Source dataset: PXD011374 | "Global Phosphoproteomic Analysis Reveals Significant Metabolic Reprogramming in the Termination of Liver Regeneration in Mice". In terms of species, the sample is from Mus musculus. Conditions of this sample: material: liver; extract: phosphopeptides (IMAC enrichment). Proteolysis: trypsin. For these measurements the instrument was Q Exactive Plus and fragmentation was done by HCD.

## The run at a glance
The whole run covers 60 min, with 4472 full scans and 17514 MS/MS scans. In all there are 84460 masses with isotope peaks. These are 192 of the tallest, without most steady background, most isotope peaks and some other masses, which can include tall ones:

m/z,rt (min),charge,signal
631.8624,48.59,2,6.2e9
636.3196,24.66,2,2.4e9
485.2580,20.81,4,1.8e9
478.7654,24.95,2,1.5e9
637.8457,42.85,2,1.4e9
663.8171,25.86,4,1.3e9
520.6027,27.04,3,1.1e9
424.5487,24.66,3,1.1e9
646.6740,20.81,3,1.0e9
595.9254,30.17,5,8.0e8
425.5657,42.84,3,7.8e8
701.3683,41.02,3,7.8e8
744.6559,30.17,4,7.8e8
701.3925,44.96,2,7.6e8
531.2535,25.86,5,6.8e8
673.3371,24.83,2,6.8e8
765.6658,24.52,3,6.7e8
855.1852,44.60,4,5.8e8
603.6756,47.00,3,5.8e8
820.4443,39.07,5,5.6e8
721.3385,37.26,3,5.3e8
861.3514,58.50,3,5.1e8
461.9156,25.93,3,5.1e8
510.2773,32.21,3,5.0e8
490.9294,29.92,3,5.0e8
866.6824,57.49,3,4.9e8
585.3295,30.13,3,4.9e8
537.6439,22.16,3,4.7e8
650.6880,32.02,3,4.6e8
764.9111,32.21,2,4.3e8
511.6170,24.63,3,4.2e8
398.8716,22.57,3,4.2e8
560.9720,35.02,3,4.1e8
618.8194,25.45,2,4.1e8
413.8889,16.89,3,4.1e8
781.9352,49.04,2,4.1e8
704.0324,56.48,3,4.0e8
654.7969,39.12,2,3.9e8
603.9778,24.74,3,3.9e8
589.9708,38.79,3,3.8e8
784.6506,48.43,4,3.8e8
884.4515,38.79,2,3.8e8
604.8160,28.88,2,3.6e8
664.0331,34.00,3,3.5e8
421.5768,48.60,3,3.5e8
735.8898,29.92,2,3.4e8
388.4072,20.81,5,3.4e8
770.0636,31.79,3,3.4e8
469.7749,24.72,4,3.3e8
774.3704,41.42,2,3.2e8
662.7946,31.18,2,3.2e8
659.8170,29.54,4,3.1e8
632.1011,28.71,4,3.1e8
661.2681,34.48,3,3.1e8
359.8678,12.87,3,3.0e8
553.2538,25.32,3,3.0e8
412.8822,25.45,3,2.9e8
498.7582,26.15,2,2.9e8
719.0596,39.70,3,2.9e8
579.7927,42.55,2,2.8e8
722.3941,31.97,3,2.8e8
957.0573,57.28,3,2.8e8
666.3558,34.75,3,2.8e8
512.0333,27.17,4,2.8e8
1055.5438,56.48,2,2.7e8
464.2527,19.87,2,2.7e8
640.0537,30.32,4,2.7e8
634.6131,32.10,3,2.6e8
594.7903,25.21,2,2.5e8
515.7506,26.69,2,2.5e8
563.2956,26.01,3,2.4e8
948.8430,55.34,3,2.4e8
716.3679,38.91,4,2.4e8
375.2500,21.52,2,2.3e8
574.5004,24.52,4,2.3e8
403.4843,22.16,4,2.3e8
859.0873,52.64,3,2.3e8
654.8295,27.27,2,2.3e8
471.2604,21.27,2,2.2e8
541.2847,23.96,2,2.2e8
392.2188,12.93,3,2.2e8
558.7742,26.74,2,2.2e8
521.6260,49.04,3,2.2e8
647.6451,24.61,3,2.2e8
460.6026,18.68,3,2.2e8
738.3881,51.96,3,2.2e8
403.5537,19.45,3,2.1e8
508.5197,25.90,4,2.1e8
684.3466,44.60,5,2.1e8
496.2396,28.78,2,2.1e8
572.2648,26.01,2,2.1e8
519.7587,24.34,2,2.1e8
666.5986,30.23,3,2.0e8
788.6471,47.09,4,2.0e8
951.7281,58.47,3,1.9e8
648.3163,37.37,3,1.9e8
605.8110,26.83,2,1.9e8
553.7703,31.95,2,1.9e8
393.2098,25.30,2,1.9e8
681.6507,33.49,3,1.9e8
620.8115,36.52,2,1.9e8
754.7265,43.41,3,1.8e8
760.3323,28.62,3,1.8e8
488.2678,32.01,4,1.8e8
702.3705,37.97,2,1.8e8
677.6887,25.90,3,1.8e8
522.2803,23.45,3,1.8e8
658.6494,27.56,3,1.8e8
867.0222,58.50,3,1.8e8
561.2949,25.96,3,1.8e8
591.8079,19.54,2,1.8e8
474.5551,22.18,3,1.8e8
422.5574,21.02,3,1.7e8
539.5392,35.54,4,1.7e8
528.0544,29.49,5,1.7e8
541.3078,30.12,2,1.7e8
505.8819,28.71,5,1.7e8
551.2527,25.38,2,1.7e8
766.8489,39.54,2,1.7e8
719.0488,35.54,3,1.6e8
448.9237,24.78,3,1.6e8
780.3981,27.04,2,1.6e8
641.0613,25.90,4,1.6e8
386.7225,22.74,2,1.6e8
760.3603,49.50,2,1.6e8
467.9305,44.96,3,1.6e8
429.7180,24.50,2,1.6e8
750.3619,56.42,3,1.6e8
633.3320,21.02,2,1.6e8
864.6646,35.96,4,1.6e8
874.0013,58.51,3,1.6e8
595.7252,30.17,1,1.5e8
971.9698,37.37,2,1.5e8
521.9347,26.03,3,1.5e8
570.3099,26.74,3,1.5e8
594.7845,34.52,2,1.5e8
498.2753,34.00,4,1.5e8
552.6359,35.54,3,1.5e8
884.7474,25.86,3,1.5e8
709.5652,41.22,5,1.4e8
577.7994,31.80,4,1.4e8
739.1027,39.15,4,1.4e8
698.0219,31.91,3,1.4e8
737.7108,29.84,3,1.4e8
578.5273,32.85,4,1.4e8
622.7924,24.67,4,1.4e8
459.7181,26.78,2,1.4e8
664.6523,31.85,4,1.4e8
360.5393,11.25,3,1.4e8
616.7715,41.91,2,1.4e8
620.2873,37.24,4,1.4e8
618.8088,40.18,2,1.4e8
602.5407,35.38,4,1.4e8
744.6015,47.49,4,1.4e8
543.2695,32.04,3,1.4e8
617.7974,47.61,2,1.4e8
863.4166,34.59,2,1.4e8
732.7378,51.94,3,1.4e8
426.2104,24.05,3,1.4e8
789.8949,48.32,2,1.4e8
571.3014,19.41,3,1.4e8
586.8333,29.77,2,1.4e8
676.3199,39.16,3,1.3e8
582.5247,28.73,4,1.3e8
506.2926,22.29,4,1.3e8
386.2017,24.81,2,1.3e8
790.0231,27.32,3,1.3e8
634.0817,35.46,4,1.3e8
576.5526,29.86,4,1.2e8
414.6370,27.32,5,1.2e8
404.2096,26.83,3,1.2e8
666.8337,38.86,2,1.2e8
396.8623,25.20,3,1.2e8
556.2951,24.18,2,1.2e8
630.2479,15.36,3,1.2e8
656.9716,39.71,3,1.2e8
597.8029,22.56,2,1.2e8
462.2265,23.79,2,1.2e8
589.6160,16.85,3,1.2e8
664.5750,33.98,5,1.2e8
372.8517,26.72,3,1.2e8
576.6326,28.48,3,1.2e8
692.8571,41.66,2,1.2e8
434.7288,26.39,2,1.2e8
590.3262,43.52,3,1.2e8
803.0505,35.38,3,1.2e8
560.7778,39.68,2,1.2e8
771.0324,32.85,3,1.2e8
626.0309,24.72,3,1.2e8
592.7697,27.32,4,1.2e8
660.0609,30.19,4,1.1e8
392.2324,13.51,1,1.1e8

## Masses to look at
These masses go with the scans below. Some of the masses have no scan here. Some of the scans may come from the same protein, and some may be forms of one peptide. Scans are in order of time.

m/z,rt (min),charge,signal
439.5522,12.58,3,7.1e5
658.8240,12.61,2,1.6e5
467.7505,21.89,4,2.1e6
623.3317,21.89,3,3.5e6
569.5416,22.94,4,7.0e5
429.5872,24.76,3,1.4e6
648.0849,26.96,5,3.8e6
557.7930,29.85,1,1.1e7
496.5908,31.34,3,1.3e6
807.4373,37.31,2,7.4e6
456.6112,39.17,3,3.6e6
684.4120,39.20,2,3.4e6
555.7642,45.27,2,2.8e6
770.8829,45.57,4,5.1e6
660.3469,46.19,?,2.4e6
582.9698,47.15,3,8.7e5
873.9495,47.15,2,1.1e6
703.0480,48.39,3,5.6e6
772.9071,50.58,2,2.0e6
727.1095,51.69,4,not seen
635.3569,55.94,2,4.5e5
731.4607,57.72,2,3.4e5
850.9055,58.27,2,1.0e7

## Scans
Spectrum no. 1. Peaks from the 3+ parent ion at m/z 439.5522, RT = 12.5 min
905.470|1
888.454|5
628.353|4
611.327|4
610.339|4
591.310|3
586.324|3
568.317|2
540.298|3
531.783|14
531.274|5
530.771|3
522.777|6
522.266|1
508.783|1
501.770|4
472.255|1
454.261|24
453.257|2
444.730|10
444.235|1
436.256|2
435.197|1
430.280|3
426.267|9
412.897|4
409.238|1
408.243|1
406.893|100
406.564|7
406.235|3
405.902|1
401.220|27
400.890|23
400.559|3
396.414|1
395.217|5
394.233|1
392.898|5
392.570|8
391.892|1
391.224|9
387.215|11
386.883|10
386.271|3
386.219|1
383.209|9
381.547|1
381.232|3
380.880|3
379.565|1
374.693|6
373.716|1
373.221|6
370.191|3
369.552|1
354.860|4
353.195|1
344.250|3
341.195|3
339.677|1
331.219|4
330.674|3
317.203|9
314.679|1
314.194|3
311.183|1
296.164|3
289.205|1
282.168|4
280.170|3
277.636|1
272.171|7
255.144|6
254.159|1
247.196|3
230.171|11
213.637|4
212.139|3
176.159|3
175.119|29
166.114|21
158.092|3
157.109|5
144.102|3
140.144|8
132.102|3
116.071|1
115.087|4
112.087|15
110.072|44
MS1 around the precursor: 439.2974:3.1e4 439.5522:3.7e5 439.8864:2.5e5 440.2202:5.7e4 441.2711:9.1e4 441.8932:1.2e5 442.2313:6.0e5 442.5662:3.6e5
Peptide call: [+229.1629]-SHHS[+79.9663]LDRR (confidence 99%)
Source protein: Fatty acid synthase (Fasn, P19096)
Peak identities: [(110.072, "imm H"), (112.087, "imm R-17"), (157.109, "y1-18"), (158.092, "y1-17"), (166.114, "y2^2"), (175.119, "y1"), (230.171, "cleaved tag"), (280.170, "y4^2"), (289.205, "a1"), (296.164, "b3^2"), (314.194, "y2-17"), (314.679, "y5-98^2"), (317.203, "b1"), (330.674, "b4-98^2"), (331.219, "y2"), (383.209, "y6-98^2"), (387.215, "b5-98^2"), (406.893, "parent-98^3"), (426.267, "a2"), (436.256, "b2-18"), (444.730, "b6-98^2"), (454.261, "b2"), (522.777, "b7-98^2"), (628.353, "y5-98"), (888.454, "b6-98")]

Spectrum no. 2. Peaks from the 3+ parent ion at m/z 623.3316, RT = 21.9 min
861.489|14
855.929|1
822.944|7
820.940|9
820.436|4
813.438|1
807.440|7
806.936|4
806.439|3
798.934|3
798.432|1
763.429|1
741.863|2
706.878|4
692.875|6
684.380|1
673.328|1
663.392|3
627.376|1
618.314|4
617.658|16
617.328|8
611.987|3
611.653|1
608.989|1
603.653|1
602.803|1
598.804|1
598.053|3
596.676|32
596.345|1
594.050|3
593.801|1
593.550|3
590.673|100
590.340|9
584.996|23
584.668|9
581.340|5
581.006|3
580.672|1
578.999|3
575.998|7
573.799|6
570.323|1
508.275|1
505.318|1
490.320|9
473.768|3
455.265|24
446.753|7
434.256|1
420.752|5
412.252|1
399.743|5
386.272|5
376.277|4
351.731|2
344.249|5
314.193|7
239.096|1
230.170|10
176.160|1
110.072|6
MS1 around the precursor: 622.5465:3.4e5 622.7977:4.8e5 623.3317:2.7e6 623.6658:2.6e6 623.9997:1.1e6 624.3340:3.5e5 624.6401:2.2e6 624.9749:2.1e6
Peptide call: [+229.1629]-RPSNRS[+79.9663]PTSAEK[+229.1629] (confidence 98%)
Source protein: Pleckstrin homology domain-containing family G member 3 (Plekhg3, Q4VAC9)
Peak identities: [(230.170, "cleaved tag"), (376.277, "y1"), (386.272, "b1"), (420.752, "b5^2"), (455.265, "b6-98^2"), (505.318, "y2"), (590.673, "parent-98^3"), (617.328, "parent-18^3"), (617.658, "parent-17^3"), (663.392, "y4"), (673.328, "b10-18^2"), (692.875, "y11-98^2"), (741.863, "y11^2"), (861.489, "y6")]

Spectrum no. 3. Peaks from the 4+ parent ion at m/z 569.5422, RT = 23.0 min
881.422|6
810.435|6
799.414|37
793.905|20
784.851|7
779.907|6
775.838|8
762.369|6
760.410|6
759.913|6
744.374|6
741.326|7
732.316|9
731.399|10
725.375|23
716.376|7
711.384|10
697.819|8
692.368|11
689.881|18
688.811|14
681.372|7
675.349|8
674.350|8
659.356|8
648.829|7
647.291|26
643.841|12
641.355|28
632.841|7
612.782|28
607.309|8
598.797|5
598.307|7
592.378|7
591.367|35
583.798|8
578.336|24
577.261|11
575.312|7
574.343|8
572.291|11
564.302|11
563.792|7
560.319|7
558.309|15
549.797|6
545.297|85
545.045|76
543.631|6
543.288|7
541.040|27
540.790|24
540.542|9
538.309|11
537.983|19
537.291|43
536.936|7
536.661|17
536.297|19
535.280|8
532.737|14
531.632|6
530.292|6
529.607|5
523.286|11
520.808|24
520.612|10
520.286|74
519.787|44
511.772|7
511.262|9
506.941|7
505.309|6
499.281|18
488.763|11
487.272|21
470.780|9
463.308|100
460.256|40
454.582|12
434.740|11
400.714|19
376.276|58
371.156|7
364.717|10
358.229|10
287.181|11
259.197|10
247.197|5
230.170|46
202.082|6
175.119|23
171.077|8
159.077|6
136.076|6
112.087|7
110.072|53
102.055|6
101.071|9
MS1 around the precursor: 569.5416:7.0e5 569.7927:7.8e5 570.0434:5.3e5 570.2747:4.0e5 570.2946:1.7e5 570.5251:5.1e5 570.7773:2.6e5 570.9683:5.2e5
Peptide call: [+229.1629]-QEATGT[+79.9663]PPRHYHQSK[+229.1629] (confidence 99%)
Source protein: Serine/threonine-protein kinase haspin (Haspin, Q9Z0R0)
Peak identities: [(101.071, "imm Q"), (102.055, "imm E"), (110.072, "imm H"), (112.087, "imm R-17"), (136.076, "imm Y"), (230.170, "cleaved tag"), (287.181, "y3-18^2"), (358.229, "b1"), (364.717, "y4^2"), (376.276, "y1"), (460.256, "y9^3"), (463.308, "y2"), (487.272, "b2"), (545.045, "parent-98^4"), (545.297, "parent-98^4 M+1"), (558.309, "b3"), (574.343, "y3-17"), (575.312, "b9-98^2"), (591.367, "y3"), (632.841, "y8-17^2"), (641.355, "y8^2"), (643.841, "b10-98^2"), (659.356, "b4"), (681.372, "y9-17^2"), (689.881, "y9^2"), (716.376, "b5"), (725.375, "b11-98^2"), (731.399, "y10-98^2"), (759.913, "y11-98^2"), (760.410, "y11-98^2 M+1"), (793.905, "b12-98^2"), (799.414, "b6-98"), (810.435, "y12-98^2")]

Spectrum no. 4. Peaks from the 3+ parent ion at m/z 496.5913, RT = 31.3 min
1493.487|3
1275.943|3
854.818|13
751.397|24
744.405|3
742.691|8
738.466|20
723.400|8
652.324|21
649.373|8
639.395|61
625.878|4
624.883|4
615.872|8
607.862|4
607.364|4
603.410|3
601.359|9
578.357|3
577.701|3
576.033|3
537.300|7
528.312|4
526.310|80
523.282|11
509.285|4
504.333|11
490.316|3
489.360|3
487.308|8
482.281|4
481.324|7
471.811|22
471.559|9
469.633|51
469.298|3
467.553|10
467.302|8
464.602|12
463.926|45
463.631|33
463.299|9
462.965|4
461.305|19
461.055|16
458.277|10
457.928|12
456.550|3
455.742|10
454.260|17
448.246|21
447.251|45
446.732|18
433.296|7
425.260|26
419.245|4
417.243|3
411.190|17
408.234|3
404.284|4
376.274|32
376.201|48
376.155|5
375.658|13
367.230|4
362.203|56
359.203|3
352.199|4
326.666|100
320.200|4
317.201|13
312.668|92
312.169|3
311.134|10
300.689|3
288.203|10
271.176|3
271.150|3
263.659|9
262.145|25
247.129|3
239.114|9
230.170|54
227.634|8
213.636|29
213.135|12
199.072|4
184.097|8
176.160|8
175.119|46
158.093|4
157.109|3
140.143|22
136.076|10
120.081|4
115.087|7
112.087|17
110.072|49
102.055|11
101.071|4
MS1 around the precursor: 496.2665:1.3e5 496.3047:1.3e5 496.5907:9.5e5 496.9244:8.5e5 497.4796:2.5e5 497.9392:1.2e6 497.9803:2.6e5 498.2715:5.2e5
Peptide call: [+229.1629]-SHS[+79.9663]EVITHLR (confidence 99%)
Source protein: LETM1 domain-containing protein 1 (Letmd1, Q924L1)
Peak identities: [(102.055, "imm E"), (110.072, "imm H"), (112.087, "imm R-17"), (157.109, "y1-18"), (158.093, "y1-17"), (175.119, "y1"), (213.135, "y3^2"), (227.634, "b2^2"), (230.170, "cleaved tag"), (239.114, "int. TH"), (262.145, "b3-98^2"), (263.659, "y4^2"), (271.176, "y2-17"), (288.203, "y2"), (311.134, "b3^2"), (317.201, "b1"), (320.200, "y5^2"), (326.666, "b4-98^2"), (352.199, "int. ITH"), (375.658, "b4^2"), (376.201, "b5-98^2"), (408.234, "y3-17"), (425.260, "y3"), (454.260, "b2"), (509.285, "y4-17"), (523.282, "b3-98"), (526.310, "y4"), (537.300, "y9-98^2"), (639.395, "y5"), (652.324, "b4-98"), (738.466, "y6"), (751.397, "b5-98")]

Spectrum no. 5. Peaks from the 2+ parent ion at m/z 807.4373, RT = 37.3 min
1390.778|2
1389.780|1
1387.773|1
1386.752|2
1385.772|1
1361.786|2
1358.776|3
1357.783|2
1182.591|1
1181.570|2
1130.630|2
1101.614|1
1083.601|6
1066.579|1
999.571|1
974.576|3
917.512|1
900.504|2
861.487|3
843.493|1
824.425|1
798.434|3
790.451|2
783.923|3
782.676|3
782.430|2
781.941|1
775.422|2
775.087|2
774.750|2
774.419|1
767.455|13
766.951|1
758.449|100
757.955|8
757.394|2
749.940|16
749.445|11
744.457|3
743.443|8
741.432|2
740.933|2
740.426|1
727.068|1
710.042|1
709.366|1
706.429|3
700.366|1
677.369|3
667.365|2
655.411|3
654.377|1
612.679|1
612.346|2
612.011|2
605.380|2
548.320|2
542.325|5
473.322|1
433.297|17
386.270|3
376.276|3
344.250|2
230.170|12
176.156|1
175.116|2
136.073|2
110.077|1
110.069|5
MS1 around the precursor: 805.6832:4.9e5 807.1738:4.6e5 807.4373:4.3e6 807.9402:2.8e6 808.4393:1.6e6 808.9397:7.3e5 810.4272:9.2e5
Peptide call: [+229.1629]-RSS[+79.9663]LAIEDGK[+229.1629] (confidence 60%) or [+229.1629]-RS[+79.9663]SLAIEDGK[+229.1629] (confidence 35%)
The doubt is over which residue is modified.
Source protein: Pleckstrin homology domain-containing family G member 3 (Plekhg3, Q4VAC9)
Peak identities (best match): [(230.170, "cleaved tag"), (376.276, "y1"), (386.270, "b1"), (433.297, "y2"), (542.325, "b3-98"), (548.320, "y3"), (655.411, "b4-98"), (677.369, "y4"), (758.449, "parent-98^2"), (790.451, "y5"), (798.434, "parent-18^2"), (824.425, "b5"), (861.487, "y6"), (974.576, "y7"), (1083.601, "b8-98"), (1130.630, "y9-98"), (1181.570, "b8")]

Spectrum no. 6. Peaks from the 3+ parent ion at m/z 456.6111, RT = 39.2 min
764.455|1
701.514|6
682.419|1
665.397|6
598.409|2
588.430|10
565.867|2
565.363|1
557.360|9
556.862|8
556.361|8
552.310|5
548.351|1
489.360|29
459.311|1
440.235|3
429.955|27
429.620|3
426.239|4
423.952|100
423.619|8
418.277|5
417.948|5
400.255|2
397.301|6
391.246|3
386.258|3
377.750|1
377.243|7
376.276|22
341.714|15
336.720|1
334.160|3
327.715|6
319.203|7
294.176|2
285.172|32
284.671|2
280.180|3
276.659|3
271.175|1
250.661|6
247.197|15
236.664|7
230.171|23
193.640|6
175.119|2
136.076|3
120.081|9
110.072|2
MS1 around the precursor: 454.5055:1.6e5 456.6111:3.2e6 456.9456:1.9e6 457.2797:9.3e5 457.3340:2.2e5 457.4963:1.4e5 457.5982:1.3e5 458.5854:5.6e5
Peptide call: [+229.1629]-RNS[+79.9663]LVLK[+229.1629] (confidence 99%)
Source protein: Myotubularin-related protein 10 (Mtmr10, Q7TPM9)
Peak identities: [(193.640, "b1^2"), (230.171, "cleaved tag"), (250.661, "b2^2"), (285.172, "b3-98^2"), (334.160, "b3^2"), (341.714, "b4-98^2"), (376.276, "y1"), (391.246, "b5-98^2"), (423.952, "parent-98^3"), (440.235, "b5^2"), (489.360, "y2"), (588.430, "y3"), (682.419, "b4-98"), (701.514, "y4")]

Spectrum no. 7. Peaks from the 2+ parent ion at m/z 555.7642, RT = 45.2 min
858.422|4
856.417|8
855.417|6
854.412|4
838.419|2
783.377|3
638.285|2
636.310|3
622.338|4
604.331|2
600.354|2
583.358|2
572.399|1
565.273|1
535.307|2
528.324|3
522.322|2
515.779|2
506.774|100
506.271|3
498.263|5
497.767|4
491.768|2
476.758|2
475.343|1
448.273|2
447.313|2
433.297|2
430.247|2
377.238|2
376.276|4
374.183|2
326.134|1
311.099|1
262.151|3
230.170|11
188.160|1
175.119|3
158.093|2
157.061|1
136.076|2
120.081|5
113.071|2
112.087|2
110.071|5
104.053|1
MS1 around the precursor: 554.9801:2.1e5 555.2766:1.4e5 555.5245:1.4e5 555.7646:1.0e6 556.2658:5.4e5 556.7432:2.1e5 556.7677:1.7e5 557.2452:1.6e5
Peptide call: [+229.1629]-FASS[+79.9663]FSR (confidence 70%) or [+229.1629]-FASSFS[+79.9663]R (confidence 25%)
The doubt is over which residue is modified.
Source protein: Pleckstrin homology domain-containing family G member 3 (Plekhg3, Q4VAC9)
Peak identities (best match): [(112.087, "imm R-17"), (120.081, "imm F"), (158.093, "y1-17"), (175.119, "y1"), (230.170, "cleaved tag"), (262.151, "y2"), (377.238, "b1"), (448.273, "b2"), (506.774, "parent-98^2"), (535.307, "b3"), (565.273, "y5-98"), (604.331, "b4-98"), (636.310, "y6-98")]

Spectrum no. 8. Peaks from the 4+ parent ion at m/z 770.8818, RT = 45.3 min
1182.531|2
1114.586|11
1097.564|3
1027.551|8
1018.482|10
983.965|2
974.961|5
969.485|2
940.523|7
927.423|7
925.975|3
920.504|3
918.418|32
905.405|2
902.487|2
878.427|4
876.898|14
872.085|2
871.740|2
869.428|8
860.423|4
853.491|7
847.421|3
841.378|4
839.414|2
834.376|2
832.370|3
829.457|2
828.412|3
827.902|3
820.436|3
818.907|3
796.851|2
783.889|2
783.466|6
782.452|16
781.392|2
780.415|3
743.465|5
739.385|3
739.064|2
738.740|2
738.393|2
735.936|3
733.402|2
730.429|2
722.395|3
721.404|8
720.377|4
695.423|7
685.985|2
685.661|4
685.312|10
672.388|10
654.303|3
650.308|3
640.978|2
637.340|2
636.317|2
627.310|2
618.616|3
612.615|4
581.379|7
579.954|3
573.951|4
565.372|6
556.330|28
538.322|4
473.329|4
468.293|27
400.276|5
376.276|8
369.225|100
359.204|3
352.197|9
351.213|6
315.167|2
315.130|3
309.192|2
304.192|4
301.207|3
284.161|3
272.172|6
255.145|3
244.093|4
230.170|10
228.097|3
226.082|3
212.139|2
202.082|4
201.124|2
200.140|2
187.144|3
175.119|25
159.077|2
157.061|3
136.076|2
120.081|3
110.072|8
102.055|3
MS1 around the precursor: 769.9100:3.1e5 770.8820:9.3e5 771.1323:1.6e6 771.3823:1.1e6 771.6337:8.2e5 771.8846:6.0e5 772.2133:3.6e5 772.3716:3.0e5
Peptide call: [+229.1629]-AVSS[+79.9663]PPTS[+79.9663]PRPGSAATISSSASNIVPPR (confidence 70%) or [+229.1629]-AVS[+79.9663]SPPTS[+79.9663]PRPGSAATISSSASNIVPPR (confidence 20%) or [+229.1629]-AVSS[+79.9663]PPT[+79.9663]SPRPGSAATISSSASNIVPPR (confidence 5%)
The doubt is over which residue is modified.
Source protein: Signal recognition particle subunit SRP72 (Srp72, F8VQC1)
Peak identities (best match): [(159.077, "int. SA"), (175.119, "y1"), (201.124, "int. IS"), (202.082, "int. SN"), (230.170, "cleaved tag"), (255.145, "y2-17"), (272.172, "y2"), (301.207, "b1"), (315.167, "int. SNI"), (351.213, "y3-18"), (352.197, "y3-17"), (369.225, "y3"), (400.276, "b2"), (468.293, "y4"), (556.330, "b4-98"), (581.379, "y5"), (636.317, "b10-98^2"), (654.303, "b4"), (685.312, "b10^2"), (695.423, "y6"), (782.452, "y7"), (796.851, "b13-18^2"), (832.370, "b14-18^2"), (841.378, "b14^2"), (853.491, "y8"), (876.898, "b15^2"), (878.427, "b16-98^2"), (918.418, "b16-18^2"), (927.423, "b16^2"), (940.523, "y9"), (974.961, "b17-18^2"), (983.965, "b17^2"), (1018.482, "b8-98"), (1027.551, "y10"), (1097.564, "y11-17"), (1114.586, "y11")]

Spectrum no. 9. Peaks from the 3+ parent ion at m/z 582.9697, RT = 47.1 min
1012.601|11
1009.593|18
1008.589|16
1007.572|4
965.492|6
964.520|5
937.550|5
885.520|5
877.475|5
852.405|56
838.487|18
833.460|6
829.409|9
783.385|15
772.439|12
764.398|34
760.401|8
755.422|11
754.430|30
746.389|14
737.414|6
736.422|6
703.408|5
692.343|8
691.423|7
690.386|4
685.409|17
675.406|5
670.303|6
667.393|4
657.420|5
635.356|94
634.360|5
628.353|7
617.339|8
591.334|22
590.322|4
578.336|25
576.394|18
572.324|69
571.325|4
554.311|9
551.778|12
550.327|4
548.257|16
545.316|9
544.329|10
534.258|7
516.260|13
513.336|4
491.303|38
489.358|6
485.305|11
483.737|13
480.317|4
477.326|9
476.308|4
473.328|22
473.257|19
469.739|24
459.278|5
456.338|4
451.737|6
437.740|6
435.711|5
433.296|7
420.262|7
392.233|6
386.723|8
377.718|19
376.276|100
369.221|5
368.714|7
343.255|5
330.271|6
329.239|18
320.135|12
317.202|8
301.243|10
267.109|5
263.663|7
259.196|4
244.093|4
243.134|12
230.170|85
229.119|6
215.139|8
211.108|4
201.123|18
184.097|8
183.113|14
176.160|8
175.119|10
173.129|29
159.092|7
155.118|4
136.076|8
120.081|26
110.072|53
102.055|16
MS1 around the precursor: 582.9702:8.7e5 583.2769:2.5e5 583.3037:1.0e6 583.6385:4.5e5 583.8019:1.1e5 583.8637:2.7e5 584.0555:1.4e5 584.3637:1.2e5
Peptide call: [+229.1629]-SSS[+79.9663]VLSLEGSDK[+229.1629] (confidence 60%) or [+229.1629]-SS[+79.9663]SVLSLEGSDK[+229.1629] (confidence 35%)
The doubt is over which residue is modified.
Source protein: Pleckstrin homology domain-containing family G member 3 (Plekhg3, Q4VAC9)
Peak identities (best match): [(102.055, "imm E"), (230.170, "cleaved tag"), (317.202, "b1"), (376.276, "y1"), (473.257, "b3-98"), (491.303, "y2"), (572.324, "b4-98"), (578.336, "y3"), (617.339, "y4-18"), (635.356, "y4"), (670.303, "b4"), (685.409, "b5-98"), (746.389, "y5-18"), (764.398, "y5"), (772.439, "b6-98"), (783.385, "b5"), (852.405, "b6-18"), (877.475, "y6"), (885.520, "b7-98"), (964.520, "y7"), (965.492, "b7-18")]

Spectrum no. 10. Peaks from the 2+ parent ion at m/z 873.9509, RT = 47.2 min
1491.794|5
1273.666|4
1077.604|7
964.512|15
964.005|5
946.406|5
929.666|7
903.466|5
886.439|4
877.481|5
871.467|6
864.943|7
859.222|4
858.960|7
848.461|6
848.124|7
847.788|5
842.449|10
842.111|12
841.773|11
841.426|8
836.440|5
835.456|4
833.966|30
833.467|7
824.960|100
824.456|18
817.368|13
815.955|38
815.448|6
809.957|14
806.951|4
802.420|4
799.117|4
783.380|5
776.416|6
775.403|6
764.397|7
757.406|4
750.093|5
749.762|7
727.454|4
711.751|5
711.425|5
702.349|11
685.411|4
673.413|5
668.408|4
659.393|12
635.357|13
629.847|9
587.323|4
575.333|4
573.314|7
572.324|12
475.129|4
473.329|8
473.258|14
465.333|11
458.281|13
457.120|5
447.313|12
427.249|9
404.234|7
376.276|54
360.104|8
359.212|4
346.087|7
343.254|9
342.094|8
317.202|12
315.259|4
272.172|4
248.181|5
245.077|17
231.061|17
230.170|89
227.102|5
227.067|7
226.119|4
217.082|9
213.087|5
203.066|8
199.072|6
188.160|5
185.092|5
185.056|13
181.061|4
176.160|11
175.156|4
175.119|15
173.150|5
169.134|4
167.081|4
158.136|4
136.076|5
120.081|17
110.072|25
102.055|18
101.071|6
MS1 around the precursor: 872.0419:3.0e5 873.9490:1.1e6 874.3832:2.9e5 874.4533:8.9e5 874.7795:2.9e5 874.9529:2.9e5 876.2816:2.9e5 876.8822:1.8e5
Peptide call: [+229.1629]-SSS[+79.9663]VLSLEGSDK[+229.1629] (confidence 98%)
Source protein: Pleckstrin homology domain-containing family G member 3 (Plekhg3, Q4VAC9)
Peak identities: [(102.055, "imm E"), (230.170, "cleaved tag"), (317.202, "b1"), (376.276, "y1"), (404.234, "b2"), (473.258, "b3-98"), (572.324, "b4-98"), (635.357, "y4"), (685.411, "b5-98"), (764.397, "y5"), (783.380, "b5"), (824.960, "parent-98^2"), (864.943, "parent-18^2"), (877.481, "y6"), (964.512, "y7"), (1077.604, "y8")]

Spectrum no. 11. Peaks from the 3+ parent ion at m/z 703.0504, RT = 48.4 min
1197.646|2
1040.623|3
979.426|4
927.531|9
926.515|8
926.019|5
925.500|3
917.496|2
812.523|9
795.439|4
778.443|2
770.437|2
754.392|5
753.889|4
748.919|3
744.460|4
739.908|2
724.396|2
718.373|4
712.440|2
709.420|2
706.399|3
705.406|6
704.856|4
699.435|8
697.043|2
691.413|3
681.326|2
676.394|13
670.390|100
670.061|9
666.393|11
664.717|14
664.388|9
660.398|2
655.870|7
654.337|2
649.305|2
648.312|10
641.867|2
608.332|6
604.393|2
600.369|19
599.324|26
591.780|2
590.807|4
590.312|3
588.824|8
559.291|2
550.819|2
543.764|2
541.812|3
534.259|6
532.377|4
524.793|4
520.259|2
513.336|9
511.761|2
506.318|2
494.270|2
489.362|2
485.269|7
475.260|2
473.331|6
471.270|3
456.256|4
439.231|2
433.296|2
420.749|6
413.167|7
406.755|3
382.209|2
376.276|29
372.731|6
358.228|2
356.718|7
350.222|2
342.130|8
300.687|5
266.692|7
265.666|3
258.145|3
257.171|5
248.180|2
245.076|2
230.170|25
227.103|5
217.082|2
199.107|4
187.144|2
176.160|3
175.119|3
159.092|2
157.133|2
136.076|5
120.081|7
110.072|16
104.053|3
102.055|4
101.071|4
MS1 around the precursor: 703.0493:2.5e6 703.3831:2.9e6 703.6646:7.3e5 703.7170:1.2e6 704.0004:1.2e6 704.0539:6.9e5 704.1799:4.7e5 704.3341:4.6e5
Peptide call: [+229.1629]-SGRLS[+79.9663]QELDLVSHK[+229.1629] (confidence 75%) or [+229.1629]-S[+79.9663]GRLSQELDLVSHK[+229.1629] (confidence 20%)
The doubt is over which residue is modified.
Source protein: Nucleobindin-2 (Nucb2, P81117)
Peak identities (best match): [(101.071, "imm Q"), (102.055, "imm E"), (110.072, "imm H"), (230.170, "cleaved tag"), (257.171, "y2^2"), (265.666, "b3^2"), (300.687, "y3^2"), (350.222, "y4^2"), (356.718, "b5-98^2"), (376.276, "y1"), (420.749, "b6-98^2"), (485.269, "b7-98^2"), (513.336, "y2"), (534.259, "b7^2"), (541.812, "b8-98^2"), (590.807, "b8^2"), (599.324, "b9-98^2"), (600.369, "y3"), (648.312, "b9^2"), (655.870, "b10-98^2"), (670.390, "parent-98^3"), (697.043, "parent-18^3"), (699.435, "y4"), (704.856, "b10^2"), (705.406, "b11-98^2"), (712.440, "b5-98"), (748.919, "b12-98^2"), (754.392, "b11^2"), (812.523, "y5"), (1040.623, "y7"), (1197.646, "b9-98")]

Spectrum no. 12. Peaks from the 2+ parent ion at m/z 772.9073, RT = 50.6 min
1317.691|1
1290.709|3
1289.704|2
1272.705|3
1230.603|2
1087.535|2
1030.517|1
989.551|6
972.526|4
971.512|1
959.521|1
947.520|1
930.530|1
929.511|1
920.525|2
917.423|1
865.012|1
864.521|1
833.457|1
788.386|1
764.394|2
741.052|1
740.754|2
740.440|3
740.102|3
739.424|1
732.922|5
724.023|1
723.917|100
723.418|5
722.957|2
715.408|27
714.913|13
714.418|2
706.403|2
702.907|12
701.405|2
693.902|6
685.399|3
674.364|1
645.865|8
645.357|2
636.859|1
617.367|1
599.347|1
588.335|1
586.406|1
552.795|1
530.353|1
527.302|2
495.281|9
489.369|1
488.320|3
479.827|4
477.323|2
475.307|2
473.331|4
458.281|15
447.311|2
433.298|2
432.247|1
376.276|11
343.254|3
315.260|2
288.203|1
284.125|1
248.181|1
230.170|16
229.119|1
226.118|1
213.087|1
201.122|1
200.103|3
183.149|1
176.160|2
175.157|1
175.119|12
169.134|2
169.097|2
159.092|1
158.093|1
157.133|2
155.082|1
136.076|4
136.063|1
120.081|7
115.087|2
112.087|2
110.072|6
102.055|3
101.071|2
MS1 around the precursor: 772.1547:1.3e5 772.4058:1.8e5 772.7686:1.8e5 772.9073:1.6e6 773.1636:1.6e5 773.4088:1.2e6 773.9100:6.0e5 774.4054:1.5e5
Peptide call: [+229.1629]-LDS[+79.9663]FRESILR (confidence 99%)
Source protein: Fatty acid synthase (Fasn, P19096)
Peak identities: [(102.055, "imm E"), (112.087, "imm R-17"), (120.081, "imm F"), (158.093, "y1-17"), (175.119, "y1"), (201.122, "int. SI"), (230.170, "cleaved tag"), (288.203, "y2"), (315.260, "a1"), (343.254, "b1"), (458.281, "b2"), (488.320, "y4"), (495.281, "y8-98^2"), (527.302, "b3-98"), (552.795, "y9-98^2"), (599.347, "y5-18"), (617.367, "y5"), (636.859, "b9-98^2"), (723.917, "parent-98^2"), (764.394, "parent-17^2"), (920.525, "y7"), (959.521, "b6-98"), (989.551, "y8-98"), (1087.535, "y8"), (1272.705, "b9-98")]

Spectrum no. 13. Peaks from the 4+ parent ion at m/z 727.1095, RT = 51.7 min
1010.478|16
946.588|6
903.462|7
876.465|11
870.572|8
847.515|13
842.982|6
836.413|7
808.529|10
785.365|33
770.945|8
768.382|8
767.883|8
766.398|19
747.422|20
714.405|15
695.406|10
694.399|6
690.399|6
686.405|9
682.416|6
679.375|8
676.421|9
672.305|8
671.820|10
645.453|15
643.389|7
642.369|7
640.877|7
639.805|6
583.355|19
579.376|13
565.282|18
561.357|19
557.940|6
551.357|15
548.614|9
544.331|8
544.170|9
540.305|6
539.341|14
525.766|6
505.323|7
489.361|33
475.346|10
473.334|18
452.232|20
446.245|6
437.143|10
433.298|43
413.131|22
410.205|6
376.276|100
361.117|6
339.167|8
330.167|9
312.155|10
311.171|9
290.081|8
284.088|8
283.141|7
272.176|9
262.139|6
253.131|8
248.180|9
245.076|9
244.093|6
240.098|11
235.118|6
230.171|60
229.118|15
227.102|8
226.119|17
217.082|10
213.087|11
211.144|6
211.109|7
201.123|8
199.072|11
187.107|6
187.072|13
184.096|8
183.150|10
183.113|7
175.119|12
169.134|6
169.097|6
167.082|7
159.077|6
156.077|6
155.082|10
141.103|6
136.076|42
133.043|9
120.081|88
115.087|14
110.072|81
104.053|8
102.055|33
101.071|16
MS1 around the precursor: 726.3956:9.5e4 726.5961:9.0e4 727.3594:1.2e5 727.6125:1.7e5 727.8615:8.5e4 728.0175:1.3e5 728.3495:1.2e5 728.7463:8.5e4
Peptide call: [+229.1629]-GYDYGPQFQGIC[+57.0215]EATLEGEQGK[+229.1629] (confidence 90%)
Source protein: Fatty acid synthase (Fasn, P19096)
Peak identities: [(101.071, "imm Q"), (102.055, "imm E"), (120.081, "imm F"), (133.043, "imm C(cam)"), (136.076, "imm Y"), (230.171, "cleaved tag"), (283.141, "int. GPQ"), (361.117, "int. C[+57.0215]EA"), (376.276, "y1"), (433.298, "y2"), (544.331, "y3-17"), (561.357, "y3"), (565.282, "b3"), (690.399, "y4"), (747.422, "y5"), (785.365, "b5"), (876.465, "y6"), (1010.478, "b7")]

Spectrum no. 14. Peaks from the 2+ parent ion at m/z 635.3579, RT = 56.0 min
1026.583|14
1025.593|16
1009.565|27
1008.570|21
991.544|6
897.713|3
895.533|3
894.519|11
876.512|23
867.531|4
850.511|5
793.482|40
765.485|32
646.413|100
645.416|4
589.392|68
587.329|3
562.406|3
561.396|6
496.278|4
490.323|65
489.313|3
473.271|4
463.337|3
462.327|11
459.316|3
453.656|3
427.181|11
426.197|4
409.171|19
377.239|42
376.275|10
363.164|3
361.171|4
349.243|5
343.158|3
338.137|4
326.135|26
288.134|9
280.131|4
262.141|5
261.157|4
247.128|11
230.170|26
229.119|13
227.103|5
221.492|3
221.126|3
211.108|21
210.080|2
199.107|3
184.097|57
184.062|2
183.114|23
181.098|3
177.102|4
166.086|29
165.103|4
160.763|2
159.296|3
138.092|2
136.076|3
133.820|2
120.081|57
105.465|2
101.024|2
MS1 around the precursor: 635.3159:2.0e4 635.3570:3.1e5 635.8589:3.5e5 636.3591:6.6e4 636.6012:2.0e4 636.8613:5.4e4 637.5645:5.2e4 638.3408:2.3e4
Peptide call: no reliable match

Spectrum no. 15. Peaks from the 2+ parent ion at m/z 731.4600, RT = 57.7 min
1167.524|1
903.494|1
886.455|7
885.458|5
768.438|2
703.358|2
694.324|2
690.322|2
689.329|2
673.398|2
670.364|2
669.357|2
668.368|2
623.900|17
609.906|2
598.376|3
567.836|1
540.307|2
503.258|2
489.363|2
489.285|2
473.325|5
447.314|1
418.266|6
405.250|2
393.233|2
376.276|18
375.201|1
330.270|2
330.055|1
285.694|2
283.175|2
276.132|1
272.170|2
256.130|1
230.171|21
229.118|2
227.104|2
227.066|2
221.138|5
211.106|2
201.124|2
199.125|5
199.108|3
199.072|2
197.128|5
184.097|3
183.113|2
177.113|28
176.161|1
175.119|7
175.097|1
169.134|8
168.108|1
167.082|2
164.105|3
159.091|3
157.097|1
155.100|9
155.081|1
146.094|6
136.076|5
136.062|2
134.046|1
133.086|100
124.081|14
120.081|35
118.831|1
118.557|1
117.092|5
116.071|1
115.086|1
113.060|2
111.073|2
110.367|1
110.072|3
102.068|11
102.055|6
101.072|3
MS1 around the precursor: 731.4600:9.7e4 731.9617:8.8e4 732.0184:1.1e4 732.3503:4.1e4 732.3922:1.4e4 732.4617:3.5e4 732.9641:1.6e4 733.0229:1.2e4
Peptide call: not identified

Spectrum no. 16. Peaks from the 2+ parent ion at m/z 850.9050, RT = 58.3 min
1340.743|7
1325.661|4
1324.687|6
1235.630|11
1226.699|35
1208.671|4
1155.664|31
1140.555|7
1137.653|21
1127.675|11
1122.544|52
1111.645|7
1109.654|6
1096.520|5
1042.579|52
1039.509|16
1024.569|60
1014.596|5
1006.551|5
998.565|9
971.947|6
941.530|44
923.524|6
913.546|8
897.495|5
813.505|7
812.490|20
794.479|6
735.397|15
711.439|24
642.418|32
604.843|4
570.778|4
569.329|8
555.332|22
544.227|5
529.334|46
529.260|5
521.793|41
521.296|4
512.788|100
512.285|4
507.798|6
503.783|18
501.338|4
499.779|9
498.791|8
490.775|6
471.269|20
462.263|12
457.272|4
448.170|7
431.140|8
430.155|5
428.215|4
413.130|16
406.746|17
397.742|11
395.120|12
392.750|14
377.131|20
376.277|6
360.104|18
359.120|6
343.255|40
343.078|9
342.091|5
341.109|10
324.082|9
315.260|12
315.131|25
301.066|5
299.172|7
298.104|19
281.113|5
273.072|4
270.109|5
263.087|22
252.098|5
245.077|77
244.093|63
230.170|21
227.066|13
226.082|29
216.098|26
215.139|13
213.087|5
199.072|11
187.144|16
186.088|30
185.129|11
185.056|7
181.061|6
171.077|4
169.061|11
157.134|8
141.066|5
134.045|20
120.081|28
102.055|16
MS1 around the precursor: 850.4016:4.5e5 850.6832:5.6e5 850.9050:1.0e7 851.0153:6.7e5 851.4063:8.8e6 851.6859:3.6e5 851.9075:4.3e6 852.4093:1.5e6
Peptide call: [+229.1629]-IWLS[+79.9663]TETLANED (confidence 85%) or [+229.1629]-IWLST[+79.9663]ETLANED (confidence 10%)
The doubt is over which residue is modified.
Source protein: Myotubularin-related protein 10 (Mtmr10, Q7TPM9)
Peak identities (best match): [(102.055, "imm E"), (134.045, "y1"), (230.170, "cleaved tag"), (245.077, "y2-18"), (263.087, "y2"), (299.172, "int. LAN"), (315.131, "int. ANE"), (315.260, "a1"), (343.255, "b1"), (359.120, "y3-18"), (360.104, "y3-17"), (377.131, "y3"), (428.215, "int. LANE"), (430.155, "y4-18"), (431.140, "y4-17"), (448.170, "y4"), (501.338, "a2"), (529.334, "b2"), (544.227, "y5-17"), (642.418, "b3"), (711.439, "b4-98"), (812.490, "b5-98"), (941.530, "b6-98"), (1039.509, "b6"), (1042.579, "b7-98"), (1122.544, "b7-18"), (1140.555, "b7"), (1155.664, "b8-98"), (1226.699, "b9-98"), (1235.630, "b8-18"), (1324.687, "b9"), (1340.743, "b10-98")]

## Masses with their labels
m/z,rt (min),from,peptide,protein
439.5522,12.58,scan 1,[+229.1629]-SHHS[+79.9663]LDRR,Fasn
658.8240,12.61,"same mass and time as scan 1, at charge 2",[+229.1629]-SHHS[+79.9663]LDRR,Fasn
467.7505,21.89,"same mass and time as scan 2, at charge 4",[+229.1629]-RPSNRS[+79.9663]PTSAEK[+229.1629],Plekhg3
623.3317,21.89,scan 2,[+229.1629]-RPSNRS[+79.9663]PTSAEK[+229.1629],Plekhg3
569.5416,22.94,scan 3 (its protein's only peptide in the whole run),[+229.1629]-QEATGT[+79.9663]PPRHYHQSK[+229.1629],Haspin (rests on one peptide)
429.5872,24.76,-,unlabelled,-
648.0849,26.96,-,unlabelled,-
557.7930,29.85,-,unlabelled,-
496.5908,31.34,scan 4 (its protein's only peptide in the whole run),[+229.1629]-SHS[+79.9663]EVITHLR,Letmd1 (rests on one peptide)
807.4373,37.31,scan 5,[+229.1629]-RSS[+79.9663]LAIEDGK[+229.1629] (site uncertain),Plekhg3
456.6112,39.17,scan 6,[+229.1629]-RNS[+79.9663]LVLK[+229.1629],Mtmr10
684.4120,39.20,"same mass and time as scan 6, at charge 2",[+229.1629]-RNS[+79.9663]LVLK[+229.1629],Mtmr10
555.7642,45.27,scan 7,[+229.1629]-FASS[+79.9663]FSR (site uncertain),Plekhg3
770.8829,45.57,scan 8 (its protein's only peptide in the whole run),[+229.1629]-AVSS[+79.9663]PPTS[+79.9663]PRPGSAATISSSASNIVPPR (site uncertain),Srp72 (rests on one peptide)
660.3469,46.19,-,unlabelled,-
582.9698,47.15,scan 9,[+229.1629]-SSS[+79.9663]VLSLEGSDK[+229.1629] (site uncertain),Plekhg3
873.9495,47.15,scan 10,[+229.1629]-SSS[+79.9663]VLSLEGSDK[+229.1629],Plekhg3
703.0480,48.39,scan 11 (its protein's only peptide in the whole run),[+229.1629]-SGRLS[+79.9663]QELDLVSHK[+229.1629] (site uncertain),Nucb2 (rests on one peptide)
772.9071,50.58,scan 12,[+229.1629]-LDS[+79.9663]FRESILR,Fasn
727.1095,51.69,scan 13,[+229.1629]-GYDYGPQFQGIC[+57.0215]EATLEGEQGK[+229.1629],Fasn
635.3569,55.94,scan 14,unlabelled,-
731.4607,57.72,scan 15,unlabelled,-
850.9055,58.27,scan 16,[+229.1629]-IWLS[+79.9663]TETLANED (site uncertain),Mtmr10

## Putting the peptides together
- Scans 1, 12 and 13: 3 peptides of Fatty acid synthase (Fasn, P19096). These scans cover residues 513-522, 999-1020 and 2400-2407 of its 2504 residues.
- Scans 2, 5, 7, 9 and 10: 4 peptides of Pleckstrin homology domain-containing family G member 3 (Plekhg3, Q4VAC9). These scans cover residues 601-612, 728-744 and 757-768 of its 1341 residues.
- Scans 6 and 16: 2 peptides of Myotubularin-related protein 10 (Mtmr10, Q7TPM9). These scans cover residues 601-607 and 760-771 of its 771 residues.